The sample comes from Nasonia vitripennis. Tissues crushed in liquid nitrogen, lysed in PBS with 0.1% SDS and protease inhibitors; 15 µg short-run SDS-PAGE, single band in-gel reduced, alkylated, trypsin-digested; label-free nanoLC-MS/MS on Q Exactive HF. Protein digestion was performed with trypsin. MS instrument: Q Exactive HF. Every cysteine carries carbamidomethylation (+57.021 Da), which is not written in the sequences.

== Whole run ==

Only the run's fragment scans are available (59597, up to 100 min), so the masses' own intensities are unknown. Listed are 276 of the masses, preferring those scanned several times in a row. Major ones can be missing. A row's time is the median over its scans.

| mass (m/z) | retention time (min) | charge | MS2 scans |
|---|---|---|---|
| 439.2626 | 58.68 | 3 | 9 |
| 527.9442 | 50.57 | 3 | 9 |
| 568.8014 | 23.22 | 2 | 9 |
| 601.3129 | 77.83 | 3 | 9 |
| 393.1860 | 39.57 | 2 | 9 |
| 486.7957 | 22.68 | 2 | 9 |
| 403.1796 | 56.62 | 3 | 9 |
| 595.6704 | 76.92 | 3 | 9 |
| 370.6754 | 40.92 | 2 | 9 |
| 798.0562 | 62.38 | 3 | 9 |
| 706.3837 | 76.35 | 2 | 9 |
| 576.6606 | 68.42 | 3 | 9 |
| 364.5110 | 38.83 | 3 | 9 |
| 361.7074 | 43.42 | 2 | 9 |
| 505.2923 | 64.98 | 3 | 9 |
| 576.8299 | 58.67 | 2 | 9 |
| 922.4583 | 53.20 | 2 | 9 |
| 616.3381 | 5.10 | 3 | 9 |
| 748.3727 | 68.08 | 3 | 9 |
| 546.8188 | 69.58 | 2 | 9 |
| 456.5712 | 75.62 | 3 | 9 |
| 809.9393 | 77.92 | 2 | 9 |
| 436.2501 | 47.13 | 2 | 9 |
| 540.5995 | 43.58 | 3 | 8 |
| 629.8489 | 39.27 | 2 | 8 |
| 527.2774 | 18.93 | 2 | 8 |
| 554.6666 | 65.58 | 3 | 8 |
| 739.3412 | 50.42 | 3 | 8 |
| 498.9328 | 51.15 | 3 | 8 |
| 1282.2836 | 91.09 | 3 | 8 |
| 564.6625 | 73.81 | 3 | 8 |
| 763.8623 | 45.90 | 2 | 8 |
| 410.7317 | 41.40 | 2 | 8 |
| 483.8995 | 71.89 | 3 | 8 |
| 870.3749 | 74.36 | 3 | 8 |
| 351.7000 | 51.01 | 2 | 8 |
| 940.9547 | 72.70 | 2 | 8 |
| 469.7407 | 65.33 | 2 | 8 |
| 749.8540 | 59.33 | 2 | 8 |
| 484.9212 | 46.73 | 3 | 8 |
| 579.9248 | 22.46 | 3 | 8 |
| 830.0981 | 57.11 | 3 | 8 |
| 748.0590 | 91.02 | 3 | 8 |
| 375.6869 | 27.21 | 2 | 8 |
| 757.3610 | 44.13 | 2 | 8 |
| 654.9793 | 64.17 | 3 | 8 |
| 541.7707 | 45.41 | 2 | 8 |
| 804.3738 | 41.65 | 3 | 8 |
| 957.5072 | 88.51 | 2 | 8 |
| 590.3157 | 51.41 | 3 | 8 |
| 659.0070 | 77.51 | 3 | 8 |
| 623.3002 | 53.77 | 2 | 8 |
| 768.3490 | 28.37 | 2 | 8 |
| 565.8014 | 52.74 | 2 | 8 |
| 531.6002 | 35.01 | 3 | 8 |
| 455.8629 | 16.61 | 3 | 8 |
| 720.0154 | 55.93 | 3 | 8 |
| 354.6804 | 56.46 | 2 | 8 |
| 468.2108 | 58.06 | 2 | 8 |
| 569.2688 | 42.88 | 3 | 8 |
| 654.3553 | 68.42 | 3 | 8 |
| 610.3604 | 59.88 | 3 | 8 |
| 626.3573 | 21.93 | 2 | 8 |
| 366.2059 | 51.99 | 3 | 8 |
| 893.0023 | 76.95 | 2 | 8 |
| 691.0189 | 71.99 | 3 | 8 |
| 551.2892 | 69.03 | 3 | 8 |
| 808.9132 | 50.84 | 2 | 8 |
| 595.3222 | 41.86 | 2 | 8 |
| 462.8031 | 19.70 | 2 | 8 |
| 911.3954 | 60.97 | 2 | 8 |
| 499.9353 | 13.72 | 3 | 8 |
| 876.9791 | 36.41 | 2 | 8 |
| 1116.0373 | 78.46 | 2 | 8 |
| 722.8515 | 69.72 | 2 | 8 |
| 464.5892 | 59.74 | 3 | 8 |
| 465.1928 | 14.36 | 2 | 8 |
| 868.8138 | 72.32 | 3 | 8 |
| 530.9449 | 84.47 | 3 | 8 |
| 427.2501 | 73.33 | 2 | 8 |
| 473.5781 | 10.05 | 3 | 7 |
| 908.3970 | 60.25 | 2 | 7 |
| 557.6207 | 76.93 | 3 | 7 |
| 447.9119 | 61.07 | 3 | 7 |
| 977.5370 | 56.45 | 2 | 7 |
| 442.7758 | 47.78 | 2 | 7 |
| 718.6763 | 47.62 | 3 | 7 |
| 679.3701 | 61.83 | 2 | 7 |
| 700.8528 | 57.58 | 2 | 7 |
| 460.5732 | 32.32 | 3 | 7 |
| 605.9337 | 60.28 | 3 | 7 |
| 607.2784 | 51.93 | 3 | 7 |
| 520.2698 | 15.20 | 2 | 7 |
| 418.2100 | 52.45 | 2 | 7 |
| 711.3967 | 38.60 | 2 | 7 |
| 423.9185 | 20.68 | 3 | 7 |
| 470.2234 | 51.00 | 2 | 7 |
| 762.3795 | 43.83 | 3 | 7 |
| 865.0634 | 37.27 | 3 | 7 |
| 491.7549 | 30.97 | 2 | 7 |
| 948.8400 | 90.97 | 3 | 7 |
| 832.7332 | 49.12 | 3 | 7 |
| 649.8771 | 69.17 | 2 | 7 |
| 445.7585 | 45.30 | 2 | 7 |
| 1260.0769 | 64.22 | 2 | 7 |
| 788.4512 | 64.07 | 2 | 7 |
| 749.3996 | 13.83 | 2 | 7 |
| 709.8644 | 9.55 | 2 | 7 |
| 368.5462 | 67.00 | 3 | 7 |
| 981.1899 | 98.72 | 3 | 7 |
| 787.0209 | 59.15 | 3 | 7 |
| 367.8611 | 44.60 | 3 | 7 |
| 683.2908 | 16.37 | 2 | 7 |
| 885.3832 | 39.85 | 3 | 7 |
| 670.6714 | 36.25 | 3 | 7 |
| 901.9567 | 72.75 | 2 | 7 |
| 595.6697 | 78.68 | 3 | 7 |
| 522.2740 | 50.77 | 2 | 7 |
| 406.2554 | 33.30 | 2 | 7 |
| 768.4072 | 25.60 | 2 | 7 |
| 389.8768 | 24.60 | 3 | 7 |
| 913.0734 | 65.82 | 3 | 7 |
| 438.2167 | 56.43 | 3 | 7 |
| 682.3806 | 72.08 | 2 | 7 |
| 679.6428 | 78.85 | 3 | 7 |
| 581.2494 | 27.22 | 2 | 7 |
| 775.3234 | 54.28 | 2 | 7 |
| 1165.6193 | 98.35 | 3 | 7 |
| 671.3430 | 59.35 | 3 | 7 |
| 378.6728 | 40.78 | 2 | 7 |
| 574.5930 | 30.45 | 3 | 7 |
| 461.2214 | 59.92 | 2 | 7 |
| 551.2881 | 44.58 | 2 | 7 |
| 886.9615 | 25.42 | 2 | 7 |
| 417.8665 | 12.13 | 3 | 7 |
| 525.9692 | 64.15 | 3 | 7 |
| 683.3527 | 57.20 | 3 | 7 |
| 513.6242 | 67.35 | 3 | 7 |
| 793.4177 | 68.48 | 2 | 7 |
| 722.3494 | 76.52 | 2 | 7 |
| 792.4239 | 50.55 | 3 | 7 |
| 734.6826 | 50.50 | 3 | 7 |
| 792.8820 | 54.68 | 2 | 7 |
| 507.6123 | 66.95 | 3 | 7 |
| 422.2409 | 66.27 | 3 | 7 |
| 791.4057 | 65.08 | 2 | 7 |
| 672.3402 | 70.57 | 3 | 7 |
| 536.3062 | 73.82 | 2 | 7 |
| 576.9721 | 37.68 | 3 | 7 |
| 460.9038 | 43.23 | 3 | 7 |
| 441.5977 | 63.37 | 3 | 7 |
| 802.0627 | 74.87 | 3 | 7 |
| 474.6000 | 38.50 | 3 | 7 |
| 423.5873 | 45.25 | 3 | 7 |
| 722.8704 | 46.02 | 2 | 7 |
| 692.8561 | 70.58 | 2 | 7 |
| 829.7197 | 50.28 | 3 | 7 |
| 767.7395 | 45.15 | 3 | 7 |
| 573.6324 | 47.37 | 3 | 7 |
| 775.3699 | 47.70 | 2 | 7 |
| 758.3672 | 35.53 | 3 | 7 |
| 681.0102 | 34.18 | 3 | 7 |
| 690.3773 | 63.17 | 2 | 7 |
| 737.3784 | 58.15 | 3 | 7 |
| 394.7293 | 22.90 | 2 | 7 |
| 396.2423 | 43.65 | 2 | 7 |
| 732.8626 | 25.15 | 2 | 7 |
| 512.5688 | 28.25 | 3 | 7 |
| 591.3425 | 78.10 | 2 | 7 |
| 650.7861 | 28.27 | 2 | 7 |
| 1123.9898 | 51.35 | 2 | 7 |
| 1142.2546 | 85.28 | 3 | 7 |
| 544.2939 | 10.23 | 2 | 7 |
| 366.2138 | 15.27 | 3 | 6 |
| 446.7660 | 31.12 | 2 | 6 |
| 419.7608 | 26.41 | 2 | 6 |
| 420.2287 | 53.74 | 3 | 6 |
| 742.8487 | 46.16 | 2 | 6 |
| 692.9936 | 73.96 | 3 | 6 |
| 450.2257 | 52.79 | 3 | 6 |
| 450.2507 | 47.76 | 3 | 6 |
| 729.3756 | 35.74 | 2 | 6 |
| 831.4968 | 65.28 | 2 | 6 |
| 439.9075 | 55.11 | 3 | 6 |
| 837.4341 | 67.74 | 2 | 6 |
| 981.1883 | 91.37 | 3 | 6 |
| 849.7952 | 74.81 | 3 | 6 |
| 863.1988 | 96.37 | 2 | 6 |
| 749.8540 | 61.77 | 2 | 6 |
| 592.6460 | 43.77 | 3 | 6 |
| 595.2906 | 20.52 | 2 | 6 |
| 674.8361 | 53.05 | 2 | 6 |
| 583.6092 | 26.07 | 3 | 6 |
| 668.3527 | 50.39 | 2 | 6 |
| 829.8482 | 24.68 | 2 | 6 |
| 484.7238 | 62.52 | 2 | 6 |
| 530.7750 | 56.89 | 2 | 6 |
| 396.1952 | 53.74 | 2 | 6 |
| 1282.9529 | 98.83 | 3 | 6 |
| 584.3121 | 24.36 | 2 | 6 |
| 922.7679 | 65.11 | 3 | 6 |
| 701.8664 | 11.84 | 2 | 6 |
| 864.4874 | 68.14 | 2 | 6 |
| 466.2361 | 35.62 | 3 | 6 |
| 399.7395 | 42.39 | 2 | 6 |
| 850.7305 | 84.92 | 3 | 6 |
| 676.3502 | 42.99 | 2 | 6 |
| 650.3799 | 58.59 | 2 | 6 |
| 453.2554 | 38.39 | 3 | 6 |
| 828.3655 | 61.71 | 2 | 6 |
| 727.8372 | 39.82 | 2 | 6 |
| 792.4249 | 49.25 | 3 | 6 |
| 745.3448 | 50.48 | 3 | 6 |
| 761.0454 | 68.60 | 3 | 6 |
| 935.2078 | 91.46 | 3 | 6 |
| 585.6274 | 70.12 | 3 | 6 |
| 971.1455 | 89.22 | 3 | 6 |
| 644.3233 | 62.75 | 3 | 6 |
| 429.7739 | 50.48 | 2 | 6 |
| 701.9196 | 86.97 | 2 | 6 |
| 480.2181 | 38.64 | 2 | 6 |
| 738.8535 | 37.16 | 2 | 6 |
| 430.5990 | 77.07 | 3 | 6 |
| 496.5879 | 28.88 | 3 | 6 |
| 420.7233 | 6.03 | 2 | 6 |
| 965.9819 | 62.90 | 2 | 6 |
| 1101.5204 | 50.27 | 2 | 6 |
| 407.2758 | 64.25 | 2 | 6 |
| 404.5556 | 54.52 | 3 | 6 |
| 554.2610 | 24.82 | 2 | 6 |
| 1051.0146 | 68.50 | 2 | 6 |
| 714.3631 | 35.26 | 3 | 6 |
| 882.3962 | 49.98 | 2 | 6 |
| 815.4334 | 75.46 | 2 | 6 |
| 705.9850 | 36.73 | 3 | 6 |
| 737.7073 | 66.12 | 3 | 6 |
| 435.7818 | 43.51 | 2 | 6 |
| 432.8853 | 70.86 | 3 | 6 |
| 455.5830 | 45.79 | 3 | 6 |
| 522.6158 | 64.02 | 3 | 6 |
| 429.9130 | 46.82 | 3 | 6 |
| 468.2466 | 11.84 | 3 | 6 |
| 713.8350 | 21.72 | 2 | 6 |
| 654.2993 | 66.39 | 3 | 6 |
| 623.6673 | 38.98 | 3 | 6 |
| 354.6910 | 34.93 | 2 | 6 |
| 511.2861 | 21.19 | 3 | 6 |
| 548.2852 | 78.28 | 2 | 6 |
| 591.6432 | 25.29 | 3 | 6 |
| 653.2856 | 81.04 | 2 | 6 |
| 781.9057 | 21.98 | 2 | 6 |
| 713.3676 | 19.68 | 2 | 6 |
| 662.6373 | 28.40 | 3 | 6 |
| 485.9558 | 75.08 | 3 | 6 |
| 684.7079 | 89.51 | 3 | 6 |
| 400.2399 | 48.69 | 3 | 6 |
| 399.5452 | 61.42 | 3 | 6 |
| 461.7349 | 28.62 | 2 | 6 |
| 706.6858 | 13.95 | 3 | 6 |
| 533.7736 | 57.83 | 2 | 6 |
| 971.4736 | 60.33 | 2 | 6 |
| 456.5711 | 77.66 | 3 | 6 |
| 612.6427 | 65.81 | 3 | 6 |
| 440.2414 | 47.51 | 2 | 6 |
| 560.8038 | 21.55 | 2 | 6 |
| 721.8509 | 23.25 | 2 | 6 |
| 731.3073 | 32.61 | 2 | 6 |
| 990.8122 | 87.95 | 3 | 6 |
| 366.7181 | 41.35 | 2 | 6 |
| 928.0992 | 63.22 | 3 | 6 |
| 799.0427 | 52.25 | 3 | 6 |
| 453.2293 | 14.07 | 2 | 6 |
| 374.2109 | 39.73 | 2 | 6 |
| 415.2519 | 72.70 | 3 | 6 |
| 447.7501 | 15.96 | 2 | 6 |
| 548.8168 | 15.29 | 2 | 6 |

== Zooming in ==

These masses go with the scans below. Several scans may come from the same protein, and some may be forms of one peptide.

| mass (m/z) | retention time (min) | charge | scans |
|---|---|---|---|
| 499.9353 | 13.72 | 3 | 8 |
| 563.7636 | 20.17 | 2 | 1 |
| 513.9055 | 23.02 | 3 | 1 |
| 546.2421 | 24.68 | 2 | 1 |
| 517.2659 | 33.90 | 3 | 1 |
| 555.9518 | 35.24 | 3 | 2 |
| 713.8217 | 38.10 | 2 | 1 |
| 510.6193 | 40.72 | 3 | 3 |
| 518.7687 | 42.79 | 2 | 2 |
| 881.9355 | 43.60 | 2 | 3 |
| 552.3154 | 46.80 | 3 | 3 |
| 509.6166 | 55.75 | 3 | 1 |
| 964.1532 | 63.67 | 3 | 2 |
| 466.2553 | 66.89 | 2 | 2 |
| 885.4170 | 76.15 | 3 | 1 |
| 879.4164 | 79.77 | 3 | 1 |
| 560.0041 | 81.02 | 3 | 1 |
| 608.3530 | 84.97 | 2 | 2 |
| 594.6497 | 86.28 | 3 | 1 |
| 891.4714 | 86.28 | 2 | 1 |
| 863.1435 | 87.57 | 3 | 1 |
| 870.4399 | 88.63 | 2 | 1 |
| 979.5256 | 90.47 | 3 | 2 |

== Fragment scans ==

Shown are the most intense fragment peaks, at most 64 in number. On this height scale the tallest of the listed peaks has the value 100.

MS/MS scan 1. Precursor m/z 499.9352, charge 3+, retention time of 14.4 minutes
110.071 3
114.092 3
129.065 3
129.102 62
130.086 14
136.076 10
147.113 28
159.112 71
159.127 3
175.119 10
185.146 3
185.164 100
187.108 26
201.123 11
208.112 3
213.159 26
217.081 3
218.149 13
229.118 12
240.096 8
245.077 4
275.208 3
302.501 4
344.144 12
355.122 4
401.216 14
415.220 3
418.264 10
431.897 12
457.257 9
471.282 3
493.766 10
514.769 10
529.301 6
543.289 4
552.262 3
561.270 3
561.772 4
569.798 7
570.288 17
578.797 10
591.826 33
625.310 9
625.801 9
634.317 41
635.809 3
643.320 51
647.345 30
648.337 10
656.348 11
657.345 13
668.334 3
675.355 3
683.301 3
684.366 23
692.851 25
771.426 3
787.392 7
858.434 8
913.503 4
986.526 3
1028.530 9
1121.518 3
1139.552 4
Candidate: LVEQDTKHESLAK, probability 99%
Source protein: Carboxylesterase type B domain-containing protein (100122116, A0A7M7G7P1)
Ions assigned: 185.164 = a2, 129.102 = y1-H2O, 643.320 = y11++, 634.317 = y11-H2O++, 147.113 = y1, 213.159 = b2, 692.851 = y12++, 684.366 = y6, 570.288 = y10-NH3++, 130.086 = y1-NH3, 218.149 = y2, 229.118 = VE internal, 201.123 = y2-NH3, 578.797 = y10++, 514.769 = y9++, 418.264 = y4, 457.257 = y8++, 1028.530 = y9, 569.798 = y10-H2O++, 529.301 = y5-H2O, 1139.552 = y10-NH3, 913.503 = y8, 217.081 = DT internal, 110.071 = immonium H

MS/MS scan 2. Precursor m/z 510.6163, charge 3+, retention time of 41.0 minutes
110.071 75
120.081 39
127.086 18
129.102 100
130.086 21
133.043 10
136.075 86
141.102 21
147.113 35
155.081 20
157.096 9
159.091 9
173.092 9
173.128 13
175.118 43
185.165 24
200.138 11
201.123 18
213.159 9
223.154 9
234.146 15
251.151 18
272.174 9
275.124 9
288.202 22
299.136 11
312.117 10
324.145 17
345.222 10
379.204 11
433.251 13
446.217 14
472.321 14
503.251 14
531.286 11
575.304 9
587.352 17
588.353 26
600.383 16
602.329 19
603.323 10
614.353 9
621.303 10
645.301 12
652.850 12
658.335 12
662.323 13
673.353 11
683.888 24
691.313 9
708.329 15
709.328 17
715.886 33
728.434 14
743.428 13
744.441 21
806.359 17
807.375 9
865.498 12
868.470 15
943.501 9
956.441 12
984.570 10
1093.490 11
Candidate: VGM[+15.9949]EIEVRPGLVSK, probability 90%
Source protein: protein-synthesizing GTPase (100123987, A0A7M7G8F3)
Ions assigned: 129.102 = a2, 147.113 = y1, 715.886 = y13++, 683.888 = y13-CH4SO++, 130.086 = y1-NH3, 600.383 = y6, 234.146 = y2, 984.570 = y9, 157.096 = b2

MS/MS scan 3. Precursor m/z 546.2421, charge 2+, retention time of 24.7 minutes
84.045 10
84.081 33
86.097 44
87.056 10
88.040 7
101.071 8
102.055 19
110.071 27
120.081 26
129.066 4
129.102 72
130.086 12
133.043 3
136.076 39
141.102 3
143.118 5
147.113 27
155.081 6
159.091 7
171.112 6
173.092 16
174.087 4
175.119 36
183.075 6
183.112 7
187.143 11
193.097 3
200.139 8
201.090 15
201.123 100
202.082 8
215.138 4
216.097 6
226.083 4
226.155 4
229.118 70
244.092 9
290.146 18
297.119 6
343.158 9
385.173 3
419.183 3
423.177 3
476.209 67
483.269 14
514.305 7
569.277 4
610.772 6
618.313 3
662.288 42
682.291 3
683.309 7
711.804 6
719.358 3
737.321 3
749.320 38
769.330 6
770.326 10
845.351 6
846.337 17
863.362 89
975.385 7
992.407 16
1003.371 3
Candidate: VENSWGEDR, probability 99%
Source protein: Bleomycin hydrolase (100117484, A0A7M7G134)
Ions assigned: 201.123 = a2, 863.362 = y7, 229.118 = b2, 476.209 = y4, 662.288 = y5, 749.320 = y6, 175.119 = y1, 102.055 = immonium E, 290.146 = y2, 846.337 = y7-NH3, 992.407 = y8, 84.045 = immonium E-H2O, 87.056 = immonium N, 343.158 = b3, 244.092 = EN internal, 202.082 = NS internal, 975.385 = y8-NH3, 159.091 = immonium W, 88.040 = immonium D, 216.097 = EN-CO internal, 845.351 = y7-H2O, 226.083 = EN-H2O internal, 174.087 = NS-CO internal, 423.177 = y7-H2O++, 419.183 = y3

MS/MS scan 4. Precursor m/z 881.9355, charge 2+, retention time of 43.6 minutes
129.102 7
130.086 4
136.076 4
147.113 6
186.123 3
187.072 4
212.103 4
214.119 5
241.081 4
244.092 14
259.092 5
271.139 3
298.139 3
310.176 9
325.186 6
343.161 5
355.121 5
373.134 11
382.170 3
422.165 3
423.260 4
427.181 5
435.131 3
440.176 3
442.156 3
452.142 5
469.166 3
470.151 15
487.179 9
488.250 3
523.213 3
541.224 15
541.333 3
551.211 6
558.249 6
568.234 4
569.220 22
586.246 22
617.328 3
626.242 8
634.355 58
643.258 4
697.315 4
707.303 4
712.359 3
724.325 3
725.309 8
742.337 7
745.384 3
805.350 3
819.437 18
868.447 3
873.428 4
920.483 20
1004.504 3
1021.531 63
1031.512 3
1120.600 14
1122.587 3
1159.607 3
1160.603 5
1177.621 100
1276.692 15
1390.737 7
Candidate: GGEENVGVTTGQPNLYK, probability 99%
Source protein: protein-synthesizing GTPase (100123987, A0A7M7G8F3)
Ions assigned: 1177.621 = y11, 1021.531 = y9, 634.355 = y5, 586.246 = b6, 569.220 = b6-NH3, 920.483 = y8, 819.437 = y7, 470.151 = b5-NH3, 1276.692 = y12, 1120.600 = y10, 244.092 = b3, 373.134 = b4, 310.176 = y2, 487.179 = b5, 626.242 = b7-NH3, 725.309 = b8-NH3, 742.337 = b8, 1390.737 = y13, 129.102 = y1-H2O, 558.249 = a6, 147.113 = y1, 325.186 = PNL internal, 259.092 = EE internal, 214.119 = NV internal, 1160.603 = y11-NH3, 343.161 = ENV internal, 355.121 = b4-H2O, 136.076 = immonium Y, 187.072 = GE internal, 873.428 = parent-NH3++, 130.086 = y1-NH3, 423.260 = y3, 212.103 = PN internal, 568.234 = b6-H2O, 241.081 = EE-H2O internal, 1004.504 = y9-NH3, 186.123 = NV-CO internal, 724.325 = b8-H2O, 617.328 = y5-NH3, 488.250 = PNLY internal, 745.384 = y6-NH3, 1159.607 = y11-H2O, 469.166 = b5-H2O, 271.139 = NVG internal

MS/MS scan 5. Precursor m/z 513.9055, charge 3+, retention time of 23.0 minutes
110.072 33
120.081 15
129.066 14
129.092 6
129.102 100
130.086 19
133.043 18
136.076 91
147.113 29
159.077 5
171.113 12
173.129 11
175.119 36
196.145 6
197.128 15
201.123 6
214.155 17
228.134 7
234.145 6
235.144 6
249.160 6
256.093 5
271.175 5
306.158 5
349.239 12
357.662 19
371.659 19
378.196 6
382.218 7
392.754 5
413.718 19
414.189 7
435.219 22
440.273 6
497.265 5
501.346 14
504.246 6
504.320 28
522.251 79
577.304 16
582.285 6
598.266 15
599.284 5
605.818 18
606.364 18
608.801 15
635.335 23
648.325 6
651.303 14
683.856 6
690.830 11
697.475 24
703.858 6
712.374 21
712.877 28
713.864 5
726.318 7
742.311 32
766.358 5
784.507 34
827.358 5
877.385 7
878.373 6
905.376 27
Candidate: CPRPACYISGGSSK, probability 99%
Source protein: protein-synthesizing GTPase (100123987, A0A7M7G8F3)
Ions assigned: 129.102 = y1-H2O, 136.076 = immonium Y, 522.251 = y6, 742.311 = b6, 147.113 = y1, 905.376 = b7, 635.335 = y7, 435.219 = y5, 130.086 = y1-NH3, 371.659 = b6++, 133.043 = a1, 414.189 = b3, 877.385 = a7, 582.285 = b5, 504.246 = y6-H2O, 234.145 = y2, 378.196 = y4

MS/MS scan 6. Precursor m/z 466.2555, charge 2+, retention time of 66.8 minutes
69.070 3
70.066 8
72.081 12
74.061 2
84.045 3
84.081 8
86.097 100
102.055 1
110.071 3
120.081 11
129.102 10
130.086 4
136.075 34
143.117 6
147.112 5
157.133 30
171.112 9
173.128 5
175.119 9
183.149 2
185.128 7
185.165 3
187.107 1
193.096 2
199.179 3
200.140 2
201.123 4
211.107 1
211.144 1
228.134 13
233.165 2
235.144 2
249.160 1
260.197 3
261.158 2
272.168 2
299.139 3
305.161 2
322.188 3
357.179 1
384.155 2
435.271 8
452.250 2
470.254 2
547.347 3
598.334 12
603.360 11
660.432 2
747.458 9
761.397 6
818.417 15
Candidate: IGYYLFR, probability 99%
Source protein: Carboxylesterase type B domain-containing protein (100122116, A0A7M7G7P1)
Ions assigned: 86.097 = immonium L/I, 136.075 = immonium Y, 818.417 = y6, 598.334 = y4, 120.081 = immonium F, 175.119 = y1, 171.112 = b2, 435.271 = y3, 761.397 = y5, 143.117 = a2, 322.188 = y2, 384.155 = GYY internal, 233.165 = LF-CO internal, 305.161 = y2-NH3, 261.158 = LF internal

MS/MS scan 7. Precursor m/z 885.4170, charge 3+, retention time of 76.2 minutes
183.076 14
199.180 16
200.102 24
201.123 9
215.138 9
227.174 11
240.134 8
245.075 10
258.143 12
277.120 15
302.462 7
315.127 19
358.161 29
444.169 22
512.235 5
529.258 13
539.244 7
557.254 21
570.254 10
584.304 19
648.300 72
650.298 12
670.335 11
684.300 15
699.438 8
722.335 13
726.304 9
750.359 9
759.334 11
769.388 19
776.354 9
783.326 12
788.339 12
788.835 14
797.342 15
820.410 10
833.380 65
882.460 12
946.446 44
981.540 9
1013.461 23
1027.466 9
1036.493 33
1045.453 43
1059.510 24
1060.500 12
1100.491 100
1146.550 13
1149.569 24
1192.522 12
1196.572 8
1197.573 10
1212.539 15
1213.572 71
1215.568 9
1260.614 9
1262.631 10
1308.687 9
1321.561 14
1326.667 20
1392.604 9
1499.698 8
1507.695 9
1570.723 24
Candidate: TSHGDDLGYVFEANSILGQPM[+15.9949]EQK selected as M+2, probability 90%
Source protein: Carboxylesterase type B domain-containing protein (100122116, A0A7M7G7P1)
Ions assigned: 648.300 = y5, 833.380 = y7, 1045.453 = b10, 584.304 = y5-CH4SO, 315.127 = EAN internal, 797.342 = b15++, 1321.561 = b12, 788.835 = b15-NH3++, 722.335 = y13-NH3++, 783.326 = b8, 788.339 = b15-H2O++, 882.460 = y8-CH4SO, 1192.522 = b11, 258.143 = y2-NH3, 759.334 = y6-NH3, 726.304 = b7, 1392.604 = b13, 1260.614 = y11, 776.354 = y6, 539.244 = YVFE internal

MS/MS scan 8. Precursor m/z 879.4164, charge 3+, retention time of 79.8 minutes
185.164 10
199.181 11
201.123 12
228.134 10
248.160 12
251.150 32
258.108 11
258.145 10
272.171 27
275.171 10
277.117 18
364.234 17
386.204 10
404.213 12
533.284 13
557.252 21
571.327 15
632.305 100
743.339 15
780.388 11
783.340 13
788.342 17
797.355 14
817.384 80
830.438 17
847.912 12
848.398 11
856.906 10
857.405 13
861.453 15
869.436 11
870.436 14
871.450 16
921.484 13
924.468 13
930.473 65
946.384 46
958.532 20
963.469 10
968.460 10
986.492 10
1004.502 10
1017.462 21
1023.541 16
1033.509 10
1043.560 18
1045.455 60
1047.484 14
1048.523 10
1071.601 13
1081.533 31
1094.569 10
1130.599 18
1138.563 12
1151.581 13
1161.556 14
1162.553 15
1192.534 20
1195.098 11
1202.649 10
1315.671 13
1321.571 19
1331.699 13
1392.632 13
Candidate: TSHGDDLGYVFEANSILGQPMEQK, probability 99%
Source protein: Carboxylesterase type B domain-containing protein (100122116, A0A7M7G7P1)
Ions assigned: 632.305 = y5, 817.384 = y7, 930.473 = y8, 1045.455 = b10, 946.384 = b9, 1017.462 = a10, 1192.534 = b11, 1321.571 = b12, 1130.599 = y10, 277.117 = FE internal, 1043.560 = y9, 788.342 = b15-H2O++, 743.339 = y6-NH3, 797.355 = b15++, 783.340 = b8, 1392.632 = b13, 1315.671 = y12, 201.123 = SI internal, 404.213 = y3, 258.108 = EQ internal, 258.145 = y2-NH3, 386.204 = y3-H2O, 275.171 = y2

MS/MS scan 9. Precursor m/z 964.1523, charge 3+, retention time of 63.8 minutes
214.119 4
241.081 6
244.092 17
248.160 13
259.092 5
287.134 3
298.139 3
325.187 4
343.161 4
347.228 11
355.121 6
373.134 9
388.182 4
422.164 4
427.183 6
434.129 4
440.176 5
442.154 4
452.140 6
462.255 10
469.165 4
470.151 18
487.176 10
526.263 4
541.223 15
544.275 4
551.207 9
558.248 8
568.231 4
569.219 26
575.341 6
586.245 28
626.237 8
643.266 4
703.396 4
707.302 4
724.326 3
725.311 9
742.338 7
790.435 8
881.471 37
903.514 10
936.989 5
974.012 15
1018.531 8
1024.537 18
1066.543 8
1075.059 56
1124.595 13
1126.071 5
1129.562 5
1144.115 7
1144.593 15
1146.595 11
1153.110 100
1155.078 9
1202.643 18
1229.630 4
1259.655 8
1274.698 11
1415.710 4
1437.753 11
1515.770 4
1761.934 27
Compared with scan 4, the neutral mass is about 1127.58 Da heavier. Recurring here: scan 4's b3, b4, b5, b6 and b8. Moved by the same mass: scan 4's y1 to 1274.698 (y11 here), y2 to 1437.753 (y12 here), y5 to 1761.934 (y15 here).
Candidate: GGEENVGVTTGQPNLYKQDLSQLDVTK, probability 99%
Source protein: protein-synthesizing GTPase (100123987, A0A7M7G8F3)
Ions assigned: 1153.110 = y21++, 1075.059 = y19++, 881.471 = y15++, 586.245 = b6, 1761.934 = y15, 569.219 = b6-NH3, 1024.537 = y18++, 1202.643 = y22++, 470.151 = b5-NH3, 244.092 = b3, 1144.593 = y21-NH3++, 974.012 = y17++, 1124.595 = y20++, 248.160 = y2, 1274.698 = y11, 1146.595 = y10, 347.228 = y3, 1437.753 = y12, 903.514 = y8, 462.255 = y4, 487.176 = b5, 373.134 = b4, 725.311 = b8-NH3, 790.435 = y7, 1259.655 = y23++, 1018.531 = y9, 1066.543 = y19-NH3++, 626.237 = b7-NH3, 558.248 = a6, 742.338 = b8, 575.341 = y5, 241.081 = EE-H2O internal, 355.121 = b4-H2O, 936.989 = y16-NH3++, 1129.562 = y10-NH3, 259.092 = EE internal, 568.231 = b6-H2O, 214.119 = NV internal, 343.161 = ENV internal, 388.182 = TTGQ internal, 469.165 = b5-H2O, 703.396 = y6, 325.187 = PNL internal, 643.266 = b7, 287.134 = TGQ internal, 724.326 = b8-H2O

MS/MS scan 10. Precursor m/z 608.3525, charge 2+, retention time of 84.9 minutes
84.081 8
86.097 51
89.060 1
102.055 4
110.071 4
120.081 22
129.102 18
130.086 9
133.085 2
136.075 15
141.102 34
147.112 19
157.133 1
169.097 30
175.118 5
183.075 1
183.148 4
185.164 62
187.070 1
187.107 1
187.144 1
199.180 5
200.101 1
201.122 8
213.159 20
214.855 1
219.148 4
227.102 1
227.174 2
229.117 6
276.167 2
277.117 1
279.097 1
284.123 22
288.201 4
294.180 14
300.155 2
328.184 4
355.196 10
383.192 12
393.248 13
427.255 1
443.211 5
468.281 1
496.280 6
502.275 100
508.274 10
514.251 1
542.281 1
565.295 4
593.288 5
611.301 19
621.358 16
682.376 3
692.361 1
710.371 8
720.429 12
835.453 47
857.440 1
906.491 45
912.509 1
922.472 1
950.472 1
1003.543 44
Candidate: LVPADVLDVFK, probability 99%
Source protein: Bleomycin hydrolase (100117484, A0A7M7G134)
Ions assigned: 502.275 = y9++, 185.164 = a2, 86.097 = immonium L/I, 835.453 = y7, 906.491 = y8, 1003.543 = y9, 141.102 = PA-CO internal, 169.097 = PA internal, 120.081 = immonium F, 284.123 = PAD internal, 213.159 = b2, 611.301 = PADVLD internal, 147.112 = y1, 129.102 = y1-H2O, 621.358 = y5, 294.180 = y2, 393.248 = y3, 383.192 = VPAD internal, 720.429 = y6, 508.274 = y4, 130.086 = y1-NH3, 84.081 = immonium K-NH3, 201.122 = LD-CO internal, 496.280 = b5, 229.117 = LD internal, 443.211 = DVLD internal, 328.184 = DVL internal, 276.167 = y2-H2O, 427.255 = VLDV internal, 468.281 = a5, 187.070 = AD internal

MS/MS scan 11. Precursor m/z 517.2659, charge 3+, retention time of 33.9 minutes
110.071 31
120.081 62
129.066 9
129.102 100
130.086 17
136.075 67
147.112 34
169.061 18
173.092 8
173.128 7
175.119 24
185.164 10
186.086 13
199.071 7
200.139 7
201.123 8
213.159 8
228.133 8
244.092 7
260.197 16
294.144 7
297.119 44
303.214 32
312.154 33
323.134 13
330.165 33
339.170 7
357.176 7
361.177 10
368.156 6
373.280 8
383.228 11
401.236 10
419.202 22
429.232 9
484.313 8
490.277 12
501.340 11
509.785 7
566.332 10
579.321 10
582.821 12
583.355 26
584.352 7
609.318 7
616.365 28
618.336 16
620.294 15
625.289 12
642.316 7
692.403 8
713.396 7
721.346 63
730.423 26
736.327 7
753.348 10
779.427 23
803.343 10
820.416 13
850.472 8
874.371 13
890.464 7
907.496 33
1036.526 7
Candidate: EGQAKEQYDQILK, probability 99%
Source protein: protein-synthesizing GTPase (100123987, A0A7M7G8F3)
Ions assigned: 129.102 = y1-H2O, 136.075 = immonium Y, 297.119 = b3-H2O, 147.112 = y1, 907.496 = y7, 616.365 = y5, 779.427 = y6, 169.061 = b2-H2O, 130.086 = y1-NH3, 260.197 = y2, 618.336 = y10++, 625.289 = b6-H2O, 582.821 = y9++, 501.340 = y4, 753.348 = b7-H2O, 373.280 = y3, 484.313 = y4-NH3, 1036.526 = y8, 357.176 = DQI internal, 890.464 = y7-NH3, 368.156 = b4-H2O
Probably co-isolated: KGVAINFVTSDDKR [z=3] - 175.119 = y1, 303.214 = y2, 583.355 = b6, 721.346 = y6, 730.423 = b7, 820.416 = y7

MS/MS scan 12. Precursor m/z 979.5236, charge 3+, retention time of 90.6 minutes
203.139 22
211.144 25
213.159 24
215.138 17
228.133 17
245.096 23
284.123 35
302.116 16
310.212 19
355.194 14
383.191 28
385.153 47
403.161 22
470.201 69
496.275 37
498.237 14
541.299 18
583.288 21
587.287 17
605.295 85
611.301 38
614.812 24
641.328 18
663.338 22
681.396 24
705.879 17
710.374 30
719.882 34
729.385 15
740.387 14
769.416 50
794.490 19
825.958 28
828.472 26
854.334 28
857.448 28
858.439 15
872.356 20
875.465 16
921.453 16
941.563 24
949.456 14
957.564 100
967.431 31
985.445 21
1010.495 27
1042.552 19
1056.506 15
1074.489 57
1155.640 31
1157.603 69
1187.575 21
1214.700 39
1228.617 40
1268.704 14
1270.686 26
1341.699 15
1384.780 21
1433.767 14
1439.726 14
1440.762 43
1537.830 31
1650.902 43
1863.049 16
Candidate: LVPADVLDVFKQDPIVLPAWDPM[+15.9949]GTLA, probability 90%
Source protein: Bleomycin hydrolase (100117484, A0A7M7G134)
Ions assigned: 605.295 = y6, 470.201 = PAWD internal, 1074.489 = y10, 769.416 = b14++, 1650.902 = b15, 1440.762 = b13, 611.301 = PADVLD internal, 496.275 = b5, 284.123 = PAD internal, 1537.830 = b14, 383.191 = VPAD internal, 825.958 = b15++, 1010.495 = y10-CH4SO, 213.159 = b2, 403.161 = PM[+15.9949]GT internal, 203.139 = y2, 1187.575 = y11, 310.212 = b3, 541.299 = y6-CH4SO, 587.287 = y6-H2O, 1863.049 = b17, 302.116 = PM[+15.9949]G internal

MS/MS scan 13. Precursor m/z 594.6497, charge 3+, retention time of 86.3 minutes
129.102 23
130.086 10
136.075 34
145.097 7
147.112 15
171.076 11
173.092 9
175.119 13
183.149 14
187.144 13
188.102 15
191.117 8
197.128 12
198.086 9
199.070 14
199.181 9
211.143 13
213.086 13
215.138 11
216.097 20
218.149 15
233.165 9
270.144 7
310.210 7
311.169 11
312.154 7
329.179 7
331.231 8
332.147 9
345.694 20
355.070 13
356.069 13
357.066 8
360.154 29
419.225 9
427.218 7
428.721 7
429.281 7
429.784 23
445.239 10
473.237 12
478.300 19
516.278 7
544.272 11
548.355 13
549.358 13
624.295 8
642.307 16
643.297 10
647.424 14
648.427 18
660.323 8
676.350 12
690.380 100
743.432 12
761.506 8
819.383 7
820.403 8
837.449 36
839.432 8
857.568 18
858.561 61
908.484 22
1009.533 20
Candidate: NTITETLTAFPDFLAK, probability 99%
Source protein: Carboxylesterase type B domain-containing protein (100122116, A0A7M7G7P1)
Ions assigned: 690.380 = y6, 837.449 = y7, 360.154 = FPD internal, 129.102 = y1-H2O, 908.484 = y8, 345.694 = y6++, 1009.533 = y9, 216.097 = b2, 478.300 = y4, 642.307 = b6-H2O, 218.149 = y2, 147.112 = y1, 188.102 = a2, 199.070 = b2-NH3, 213.086 = PD internal, 187.144 = TI-CO internal, 197.128 = TI-H2O internal, 473.237 = PDFL internal, 544.272 = PDFLA internal, 311.169 = b3-H2O, 215.138 = TI internal, 643.297 = b6-NH3, 130.086 = y1-NH3, 173.092 = TA internal, 198.086 = b2-H2O, 419.225 = y7++, 660.323 = b6, 331.231 = y3, 145.097 = TA-CO internal, 329.179 = b3, 312.154 = b3-NH3

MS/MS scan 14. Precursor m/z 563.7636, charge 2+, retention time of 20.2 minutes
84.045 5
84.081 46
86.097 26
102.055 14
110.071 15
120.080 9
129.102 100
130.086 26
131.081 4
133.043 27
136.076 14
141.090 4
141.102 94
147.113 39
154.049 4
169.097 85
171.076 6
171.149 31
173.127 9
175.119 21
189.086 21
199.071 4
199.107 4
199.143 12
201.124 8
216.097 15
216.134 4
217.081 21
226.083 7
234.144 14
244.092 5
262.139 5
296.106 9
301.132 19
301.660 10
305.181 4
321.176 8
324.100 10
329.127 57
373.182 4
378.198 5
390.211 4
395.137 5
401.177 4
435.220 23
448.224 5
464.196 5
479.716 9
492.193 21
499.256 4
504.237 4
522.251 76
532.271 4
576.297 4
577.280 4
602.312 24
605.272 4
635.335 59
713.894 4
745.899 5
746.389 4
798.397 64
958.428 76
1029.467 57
Relative to scan 5, the neutral mass is about 413.18 Da lighter. The peaks in common include scan 5's y1, y2, y4, y5, y6 and y7. Shifted by that mass: scan 5's b5 to 169.097 (b2 here), b6 to 329.127 (b3 here), b7 to 492.193 (b4 here).
Candidate: PACYISGGSSK, probability 99%
Source protein: protein-synthesizing GTPase (100123987, A0A7M7G8F3)
Ions assigned: 129.102 = y1-H2O, 141.102 = a2, 169.097 = b2, 958.428 = y9, 522.251 = y6, 798.397 = y8, 635.335 = y7, 1029.467 = y10, 329.127 = b3, 84.081 = immonium K-NH3, 147.113 = y1, 133.043 = immonium C(cam), 86.097 = immonium L/I, 130.086 = y1-NH3, 435.220 = y5, 492.193 = b4, 301.132 = a3, 136.076 = immonium Y, 234.144 = y2, 324.100 = CY internal, 296.106 = CY-CO internal, 479.716 = y9++, 173.127 = IS-CO internal, 201.124 = IS internal, 321.176 = y3, 395.137 = ACY internal, 464.196 = a4, 378.198 = y4, 504.237 = y6-H2O, 216.134 = y2-H2O, 605.272 = b5, 577.280 = a5

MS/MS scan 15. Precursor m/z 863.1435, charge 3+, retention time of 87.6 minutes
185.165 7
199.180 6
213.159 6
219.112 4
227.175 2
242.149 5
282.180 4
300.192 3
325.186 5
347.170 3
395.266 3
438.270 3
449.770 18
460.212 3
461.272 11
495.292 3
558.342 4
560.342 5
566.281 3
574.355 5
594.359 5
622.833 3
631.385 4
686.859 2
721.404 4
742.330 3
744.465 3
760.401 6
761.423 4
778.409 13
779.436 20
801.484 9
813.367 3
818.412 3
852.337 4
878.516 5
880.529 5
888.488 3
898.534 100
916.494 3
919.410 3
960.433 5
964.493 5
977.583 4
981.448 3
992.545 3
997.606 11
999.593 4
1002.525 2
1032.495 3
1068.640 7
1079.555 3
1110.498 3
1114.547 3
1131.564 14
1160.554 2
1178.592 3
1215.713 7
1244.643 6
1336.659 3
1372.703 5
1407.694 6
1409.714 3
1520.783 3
Candidate: IVSLFAEQNELQFAVPGGLIGVGTK, probability 99%
Source protein: protein-synthesizing GTPase (100123987, A0A7M7G8F3)
Ions assigned: 898.534 = y10, 449.770 = y10++, 1131.564 = b10, 461.272 = y5, 997.606 = y11, 801.484 = y9, 185.165 = a2, 1068.640 = y12, 1215.713 = y13, 213.159 = b2, 199.180 = LI-CO internal, 1244.643 = b11, 1372.703 = b12, 880.529 = y10-H2O, 574.355 = y6, 560.342 = b5, 325.186 = AVPG internal, 242.149 = LQ internal, 219.112 = FA internal, 282.180 = b3-H2O, 631.385 = b6, 1079.555 = y21-NH3++, 395.266 = b4-H2O, 300.192 = b3, 495.292 = PGGLIG internal, 744.465 = y8, 438.270 = PGGLI internal, 888.488 = b8, 347.170 = QFA internal, 1114.547 = b10-NH3, 1002.525 = b9, 227.175 = LI internal

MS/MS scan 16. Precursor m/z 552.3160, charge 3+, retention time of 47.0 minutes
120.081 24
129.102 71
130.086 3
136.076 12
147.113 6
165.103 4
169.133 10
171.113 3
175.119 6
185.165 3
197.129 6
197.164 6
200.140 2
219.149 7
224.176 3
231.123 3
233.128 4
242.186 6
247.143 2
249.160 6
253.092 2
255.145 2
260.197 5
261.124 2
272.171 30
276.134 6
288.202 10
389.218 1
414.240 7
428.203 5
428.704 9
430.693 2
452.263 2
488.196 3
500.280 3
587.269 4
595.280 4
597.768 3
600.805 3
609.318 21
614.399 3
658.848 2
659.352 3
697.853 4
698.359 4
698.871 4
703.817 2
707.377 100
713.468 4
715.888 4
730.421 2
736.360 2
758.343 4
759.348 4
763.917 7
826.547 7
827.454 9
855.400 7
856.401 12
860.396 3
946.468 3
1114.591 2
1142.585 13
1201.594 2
Candidate: KIPVPIRDFTSEPR, probability 99%
Source protein: protein-synthesizing GTPase (100123987, A0A7M7G8F3)
Ions assigned: 707.377 = y12++, 272.171 = y2, 120.081 = immonium F, 609.318 = y10++, 169.133 = PV-CO internal, 763.917 = y13++, 242.186 = b2, 197.129 = PV internal, 175.119 = y1, 224.176 = b2-H2O, 600.805 = y10-NH3++, 736.360 = y6, 255.145 = y2-NH3, 658.848 = y11++

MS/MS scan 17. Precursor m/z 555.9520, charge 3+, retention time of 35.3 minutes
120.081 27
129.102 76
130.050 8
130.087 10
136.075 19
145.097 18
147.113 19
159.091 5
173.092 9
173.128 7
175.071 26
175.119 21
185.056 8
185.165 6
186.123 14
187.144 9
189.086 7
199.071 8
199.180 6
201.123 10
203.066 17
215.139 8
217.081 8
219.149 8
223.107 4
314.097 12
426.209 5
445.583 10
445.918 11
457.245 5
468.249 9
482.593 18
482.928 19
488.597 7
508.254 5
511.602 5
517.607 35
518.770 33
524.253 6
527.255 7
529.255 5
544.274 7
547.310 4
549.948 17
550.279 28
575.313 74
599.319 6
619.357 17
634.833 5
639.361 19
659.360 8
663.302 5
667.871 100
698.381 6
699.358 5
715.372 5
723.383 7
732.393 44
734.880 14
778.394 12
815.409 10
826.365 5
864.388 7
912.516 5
Candidate: DSEGKLTCRPIFSR, probability 99%
Source protein: protein-synthesizing GTPase (100123987, A0A7M7G8F3)
Ions assigned: 667.871 = y11++, 575.313 = y9++, 732.393 = y12++, 517.607 = y13+++, 518.770 = y8++, 550.279 = parent-NH3+++, 120.081 = immonium F, 175.071 = a2, 175.119 = y1, 639.361 = y10++, 619.357 = y5, 549.948 = parent-H2O+++, 203.066 = b2, 186.123 = GK internal, 314.097 = b3-H2O, 445.918 = y11+++ iso1, 445.583 = y11+++, 468.249 = y7++, 187.144 = LT-CO internal, 217.081 = SE internal, 185.056 = b2-H2O, 215.139 = LT internal, 199.071 = SE-H2O internal, 659.360 = y11-NH3++, 488.597 = y12+++, 723.383 = y12-H2O++, 189.086 = SE-CO internal, 524.253 = b9++

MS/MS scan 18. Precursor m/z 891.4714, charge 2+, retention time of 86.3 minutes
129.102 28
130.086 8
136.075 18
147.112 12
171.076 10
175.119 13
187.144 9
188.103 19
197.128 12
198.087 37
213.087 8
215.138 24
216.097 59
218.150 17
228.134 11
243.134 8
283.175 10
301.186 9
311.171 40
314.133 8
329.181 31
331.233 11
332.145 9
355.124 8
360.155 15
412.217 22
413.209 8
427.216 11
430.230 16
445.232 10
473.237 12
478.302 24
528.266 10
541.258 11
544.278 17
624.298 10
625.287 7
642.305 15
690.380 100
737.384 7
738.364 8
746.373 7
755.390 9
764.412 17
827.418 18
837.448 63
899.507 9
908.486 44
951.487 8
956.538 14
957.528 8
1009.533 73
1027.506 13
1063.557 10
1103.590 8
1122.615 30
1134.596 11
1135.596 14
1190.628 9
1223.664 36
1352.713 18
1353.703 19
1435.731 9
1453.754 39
The same neutral mass as scan 13, at another charge and at about the same time. Shared peaks include that scan's y1, y2, y3, y4, y6, y7, y8 and y9.
Candidate: NTITETLTAFPDFLAK, probability 99%
Source protein: Carboxylesterase type B domain-containing protein (100122116, A0A7M7G7P1)
Ions assigned: 690.380 = y6, 1009.533 = y9, 837.448 = y7, 216.097 = b2, 908.486 = y8, 311.171 = b3-H2O, 1453.754 = y13, 198.087 = b2-H2O, 1223.664 = y11, 329.181 = b3, 1122.615 = y10, 129.102 = y1-H2O, 215.138 = TI internal, 478.302 = y4, 412.217 = b4-H2O, 188.103 = a2, 1352.713 = y12, 218.150 = y2, 544.278 = PDFLA internal, 430.230 = b4, 360.155 = FPD internal, 642.305 = b6-H2O, 473.237 = PDFL internal, 197.128 = TI-H2O internal, 147.112 = y1, 331.233 = y3, 541.258 = b5-H2O, 332.145 = TET internal, 301.186 = a3, 187.144 = TI-CO internal, 755.390 = b7-H2O, 1435.731 = y13-H2O, 314.133 = TET-H2O internal, 213.087 = PD internal, 130.086 = y1-NH3

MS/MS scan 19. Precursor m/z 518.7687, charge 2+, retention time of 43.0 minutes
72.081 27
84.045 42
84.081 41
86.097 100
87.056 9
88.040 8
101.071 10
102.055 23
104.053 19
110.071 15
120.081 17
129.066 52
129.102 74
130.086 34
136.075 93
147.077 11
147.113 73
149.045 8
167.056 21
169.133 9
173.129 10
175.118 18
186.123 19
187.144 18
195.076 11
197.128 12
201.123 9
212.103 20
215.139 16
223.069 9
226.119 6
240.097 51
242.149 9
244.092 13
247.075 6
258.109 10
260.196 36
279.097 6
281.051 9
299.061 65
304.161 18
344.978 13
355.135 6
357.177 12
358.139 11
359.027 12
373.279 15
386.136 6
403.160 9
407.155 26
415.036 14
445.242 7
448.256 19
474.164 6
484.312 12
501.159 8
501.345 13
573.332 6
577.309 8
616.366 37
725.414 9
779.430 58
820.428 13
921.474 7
Compared with scan 11, the neutral mass is about 513.25 Da lighter. The peaks in common include that scan's y1, y2, y3, y4, y5 and y6.
Candidate: EQYDQILK, probability 99%
Source protein: protein-synthesizing GTPase (100123987, A0A7M7G8F3)
Ions assigned: 86.097 = immonium L/I, 136.075 = immonium Y, 129.102 = y1-H2O, 147.113 = y1, 779.430 = y6, 240.097 = b2-H2O, 84.045 = immonium E-H2O, 84.081 = immonium K-NH3, 616.366 = y5, 260.196 = y2, 130.086 = y1-NH3, 407.155 = QYD internal, 102.055 = a1, 373.279 = y3, 501.345 = y4, 244.092 = DQ internal, 484.312 = y4-NH3, 357.177 = DQI internal, 258.109 = b2, 101.071 = immonium Q, 242.149 = QI internal, 403.160 = b3-H2O, 88.040 = immonium D, 445.242 = y7-H2O++, 279.097 = YD internal

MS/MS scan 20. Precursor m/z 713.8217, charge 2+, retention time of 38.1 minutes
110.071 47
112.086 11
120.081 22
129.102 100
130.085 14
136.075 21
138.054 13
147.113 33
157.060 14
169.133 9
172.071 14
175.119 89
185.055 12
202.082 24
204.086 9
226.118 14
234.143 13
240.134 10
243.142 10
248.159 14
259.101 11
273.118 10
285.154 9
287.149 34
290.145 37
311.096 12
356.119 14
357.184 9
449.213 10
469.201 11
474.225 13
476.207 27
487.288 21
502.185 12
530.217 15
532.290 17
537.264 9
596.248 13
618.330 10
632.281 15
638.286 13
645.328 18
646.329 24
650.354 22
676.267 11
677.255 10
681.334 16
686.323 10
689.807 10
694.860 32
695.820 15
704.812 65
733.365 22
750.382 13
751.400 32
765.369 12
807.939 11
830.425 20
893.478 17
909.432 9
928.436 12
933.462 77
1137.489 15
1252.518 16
Compared with scan 3, this peptide measures about 335.16 Da heavier. Recurring here: that scan's y1, y2 and y4.
Candidate: FRVENSW[+31.9898]GEDR, probability 90%
Source protein: Bleomycin hydrolase (100117484, A0A7M7G134)
Ions assigned: 175.119 = y1, 704.812 = parent-H2O++, 290.145 = y2, 287.149 = b2-NH3, 476.207 = y4, 646.329 = b5, 120.081 = immonium F, 733.365 = b6, 532.290 = b4, 1252.518 = b10, 1137.489 = b9, 676.267 = y5-H2O, 112.086 = immonium R-NH3, 677.255 = y5-NH3, 273.118 = y2-NH3, 618.330 = a5

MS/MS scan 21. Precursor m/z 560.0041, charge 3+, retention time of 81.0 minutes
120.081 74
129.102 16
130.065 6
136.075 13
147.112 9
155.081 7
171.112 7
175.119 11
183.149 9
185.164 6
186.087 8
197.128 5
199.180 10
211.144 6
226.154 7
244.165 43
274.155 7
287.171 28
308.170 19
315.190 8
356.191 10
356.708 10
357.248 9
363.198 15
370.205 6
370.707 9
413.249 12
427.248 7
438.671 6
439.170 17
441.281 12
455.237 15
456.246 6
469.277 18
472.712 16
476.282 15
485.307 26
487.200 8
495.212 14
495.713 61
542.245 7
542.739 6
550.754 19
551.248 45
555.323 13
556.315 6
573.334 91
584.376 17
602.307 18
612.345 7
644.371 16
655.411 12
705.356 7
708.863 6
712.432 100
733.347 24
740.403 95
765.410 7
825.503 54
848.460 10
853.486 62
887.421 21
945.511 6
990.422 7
Candidate: ADRLVGQILGAVGALPK, probability 99%
Source protein: protein-synthesizing GTPase (100123987, A0A7M7G8F3)
Ions assigned: 712.432 = y8, 740.403 = b7, 853.486 = b8, 244.165 = y2, 485.307 = y5, 584.376 = y6, 129.102 = y1-H2O, 555.323 = b5, 655.411 = y7, 147.112 = y1, 370.707 = b7++, 357.248 = y3, 427.248 = b8++, 612.345 = b6, 226.154 = y2-H2O

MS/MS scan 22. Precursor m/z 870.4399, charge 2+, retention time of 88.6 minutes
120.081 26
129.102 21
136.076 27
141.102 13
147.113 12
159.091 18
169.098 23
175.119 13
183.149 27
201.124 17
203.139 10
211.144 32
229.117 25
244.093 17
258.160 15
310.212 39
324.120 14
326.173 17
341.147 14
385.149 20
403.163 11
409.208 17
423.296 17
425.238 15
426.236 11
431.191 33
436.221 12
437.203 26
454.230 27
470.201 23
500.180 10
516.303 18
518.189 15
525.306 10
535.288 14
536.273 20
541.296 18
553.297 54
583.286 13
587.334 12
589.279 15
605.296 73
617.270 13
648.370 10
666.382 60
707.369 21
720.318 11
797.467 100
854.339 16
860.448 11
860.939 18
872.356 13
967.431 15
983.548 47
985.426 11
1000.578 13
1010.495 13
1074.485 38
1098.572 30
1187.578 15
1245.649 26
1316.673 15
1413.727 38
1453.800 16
Against scan 12, the neutral mass is about 1196.68 Da lighter. Recurring here: scan 12's y2, y6, y10 and y11. Shifted by that mass: that scan's b14 to 341.147 (b3 here), b15 to 454.230 (b4 here).
Candidate: QDPIVLPAWDPM[+15.9949]GTLA, probability 98%
Source protein: Bleomycin hydrolase (100117484, A0A7M7G134)
Ions assigned: 605.296 = y6, 666.382 = b6, 553.297 = b5, 310.212 = PIV internal, 1074.485 = y10, 454.230 = b4, 437.203 = b4-NH3, 470.201 = PAWD internal, 536.273 = b5-NH3, 541.296 = y6-CH4SO, 159.091 = immonium W, 244.093 = b2, 326.173 = DPI internal, 423.296 = PIVL internal, 425.238 = DPIV internal, 1187.578 = y11, 324.120 = b3-NH3, 535.288 = b5-H2O, 341.147 = b3, 1010.495 = y10-CH4SO, 436.221 = b4-H2O, 720.318 = y7, 426.236 = a4, 403.163 = PM[+15.9949]GT internal, 525.306 = a5, 203.139 = y2, 648.370 = b6-H2O

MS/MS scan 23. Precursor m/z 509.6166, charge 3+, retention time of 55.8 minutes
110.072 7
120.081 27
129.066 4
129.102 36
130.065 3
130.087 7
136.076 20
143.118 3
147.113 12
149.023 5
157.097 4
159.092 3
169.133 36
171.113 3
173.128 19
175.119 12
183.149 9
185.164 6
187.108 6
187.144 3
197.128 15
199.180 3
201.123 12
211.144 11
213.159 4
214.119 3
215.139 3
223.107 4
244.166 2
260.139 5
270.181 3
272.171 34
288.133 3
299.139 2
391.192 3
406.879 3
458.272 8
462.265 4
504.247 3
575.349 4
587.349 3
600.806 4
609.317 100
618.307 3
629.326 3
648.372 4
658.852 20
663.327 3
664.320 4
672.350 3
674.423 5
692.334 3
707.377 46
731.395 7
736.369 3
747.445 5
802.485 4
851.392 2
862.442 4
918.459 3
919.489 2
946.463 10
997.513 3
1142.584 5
Relative to scan 16, this peptide measures about 128.10 Da lighter. The peaks in common include that scan's y1, y2, y6, y10++, y11++ and y12++.
Candidate: IPVPIRDFTSEPR, probability 99%
Source protein: protein-synthesizing GTPase (100123987, A0A7M7G8F3)
Ions assigned: 609.317 = y10++, 707.377 = y12++, 169.133 = PV-CO internal, 272.171 = y2, 120.081 = immonium F, 658.852 = y11++, 197.128 = PV internal, 175.119 = y1, 211.144 = b2, 183.149 = a2, 600.806 = y10-NH3++, 736.369 = y6, 504.247 = y8++, 851.392 = y7

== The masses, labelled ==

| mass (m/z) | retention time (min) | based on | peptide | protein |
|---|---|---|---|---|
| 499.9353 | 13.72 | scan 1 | LVEQDTKHESLAK | Carboxylesterase type B domain-containing protein (A0A7M7G7P1) |
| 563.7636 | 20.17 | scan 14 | PACYISGGSSK | protein-synthesizing GTPase (A0A7M7G8F3) |
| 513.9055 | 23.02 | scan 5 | CPRPACYISGGSSK | protein-synthesizing GTPase (A0A7M7G8F3) |
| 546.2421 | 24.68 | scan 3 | VENSWGEDR | Bleomycin hydrolase (A0A7M7G134) |
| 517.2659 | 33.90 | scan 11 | EGQAKEQYDQILK | protein-synthesizing GTPase (A0A7M7G8F3) |
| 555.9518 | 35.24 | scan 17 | DSEGKLTCRPIFSR | protein-synthesizing GTPase (A0A7M7G8F3) |
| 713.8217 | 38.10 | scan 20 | FRVENSW[+31.9898]GEDR | Bleomycin hydrolase (A0A7M7G134) |
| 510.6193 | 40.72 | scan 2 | VGM[+15.9949]EIEVRPGLVSK | protein-synthesizing GTPase (A0A7M7G8F3) |
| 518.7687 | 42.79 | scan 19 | EQYDQILK | protein-synthesizing GTPase (A0A7M7G8F3) |
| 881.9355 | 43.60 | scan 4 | GGEENVGVTTGQPNLYK | protein-synthesizing GTPase (A0A7M7G8F3) |
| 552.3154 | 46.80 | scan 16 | KIPVPIRDFTSEPR | protein-synthesizing GTPase (A0A7M7G8F3) |
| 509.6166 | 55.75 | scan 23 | IPVPIRDFTSEPR | protein-synthesizing GTPase (A0A7M7G8F3) |
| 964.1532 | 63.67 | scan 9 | GGEENVGVTTGQPNLYKQDLSQLDVTK | protein-synthesizing GTPase (A0A7M7G8F3) |
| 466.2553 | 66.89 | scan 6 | IGYYLFR | Carboxylesterase type B domain-containing protein (A0A7M7G7P1) |
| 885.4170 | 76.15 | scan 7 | TSHGDDLGYVFEANSILGQPM[+15.9949]EQK selected as M+2 | Carboxylesterase type B domain-containing protein (A0A7M7G7P1) |
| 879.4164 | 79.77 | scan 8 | TSHGDDLGYVFEANSILGQPMEQK | Carboxylesterase type B domain-containing protein (A0A7M7G7P1) |
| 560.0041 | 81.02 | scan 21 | ADRLVGQILGAVGALPK | protein-synthesizing GTPase (A0A7M7G8F3) |
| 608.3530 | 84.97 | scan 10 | LVPADVLDVFK | Bleomycin hydrolase (A0A7M7G134) |
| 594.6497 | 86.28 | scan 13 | NTITETLTAFPDFLAK | Carboxylesterase type B domain-containing protein (A0A7M7G7P1) |
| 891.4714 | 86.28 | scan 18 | NTITETLTAFPDFLAK | Carboxylesterase type B domain-containing protein (A0A7M7G7P1) |
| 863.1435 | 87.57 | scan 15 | IVSLFAEQNELQFAVPGGLIGVGTK | protein-synthesizing GTPase (A0A7M7G8F3) |
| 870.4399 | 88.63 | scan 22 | QDPIVLPAWDPM[+15.9949]GTLA | Bleomycin hydrolase (A0A7M7G134) |
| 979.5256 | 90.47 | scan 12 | LVPADVLDVFKQDPIVLPAWDPM[+15.9949]GTLA | Bleomycin hydrolase (A0A7M7G134) |

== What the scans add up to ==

- Scans 1, 6, 7, 8, 13 and 18: 4 peptides of Carboxylesterase type B domain-containing protein (100122116, A0A7M7G7P1). These scans cover residues 64-70, 296-308, 377-392 and 501-524 of its 742 residues.
- Scans 2, 4, 5, 9, 11, 14, 15, 16, 17, 19, 21 and 23: 12 peptides of protein-synthesizing GTPase (100123987, A0A7M7G8F3). These scans cover residues 2-28, 97-110, 198-210, 243-256, 291-343 and 351-367 of its 473 residues.
- Scans 3, 10, 12, 20 and 22: 5 peptides of Bleomycin hydrolase (100117484, A0A7M7G134). These scans cover residues 393-403 and 429-455 of its 456 residues.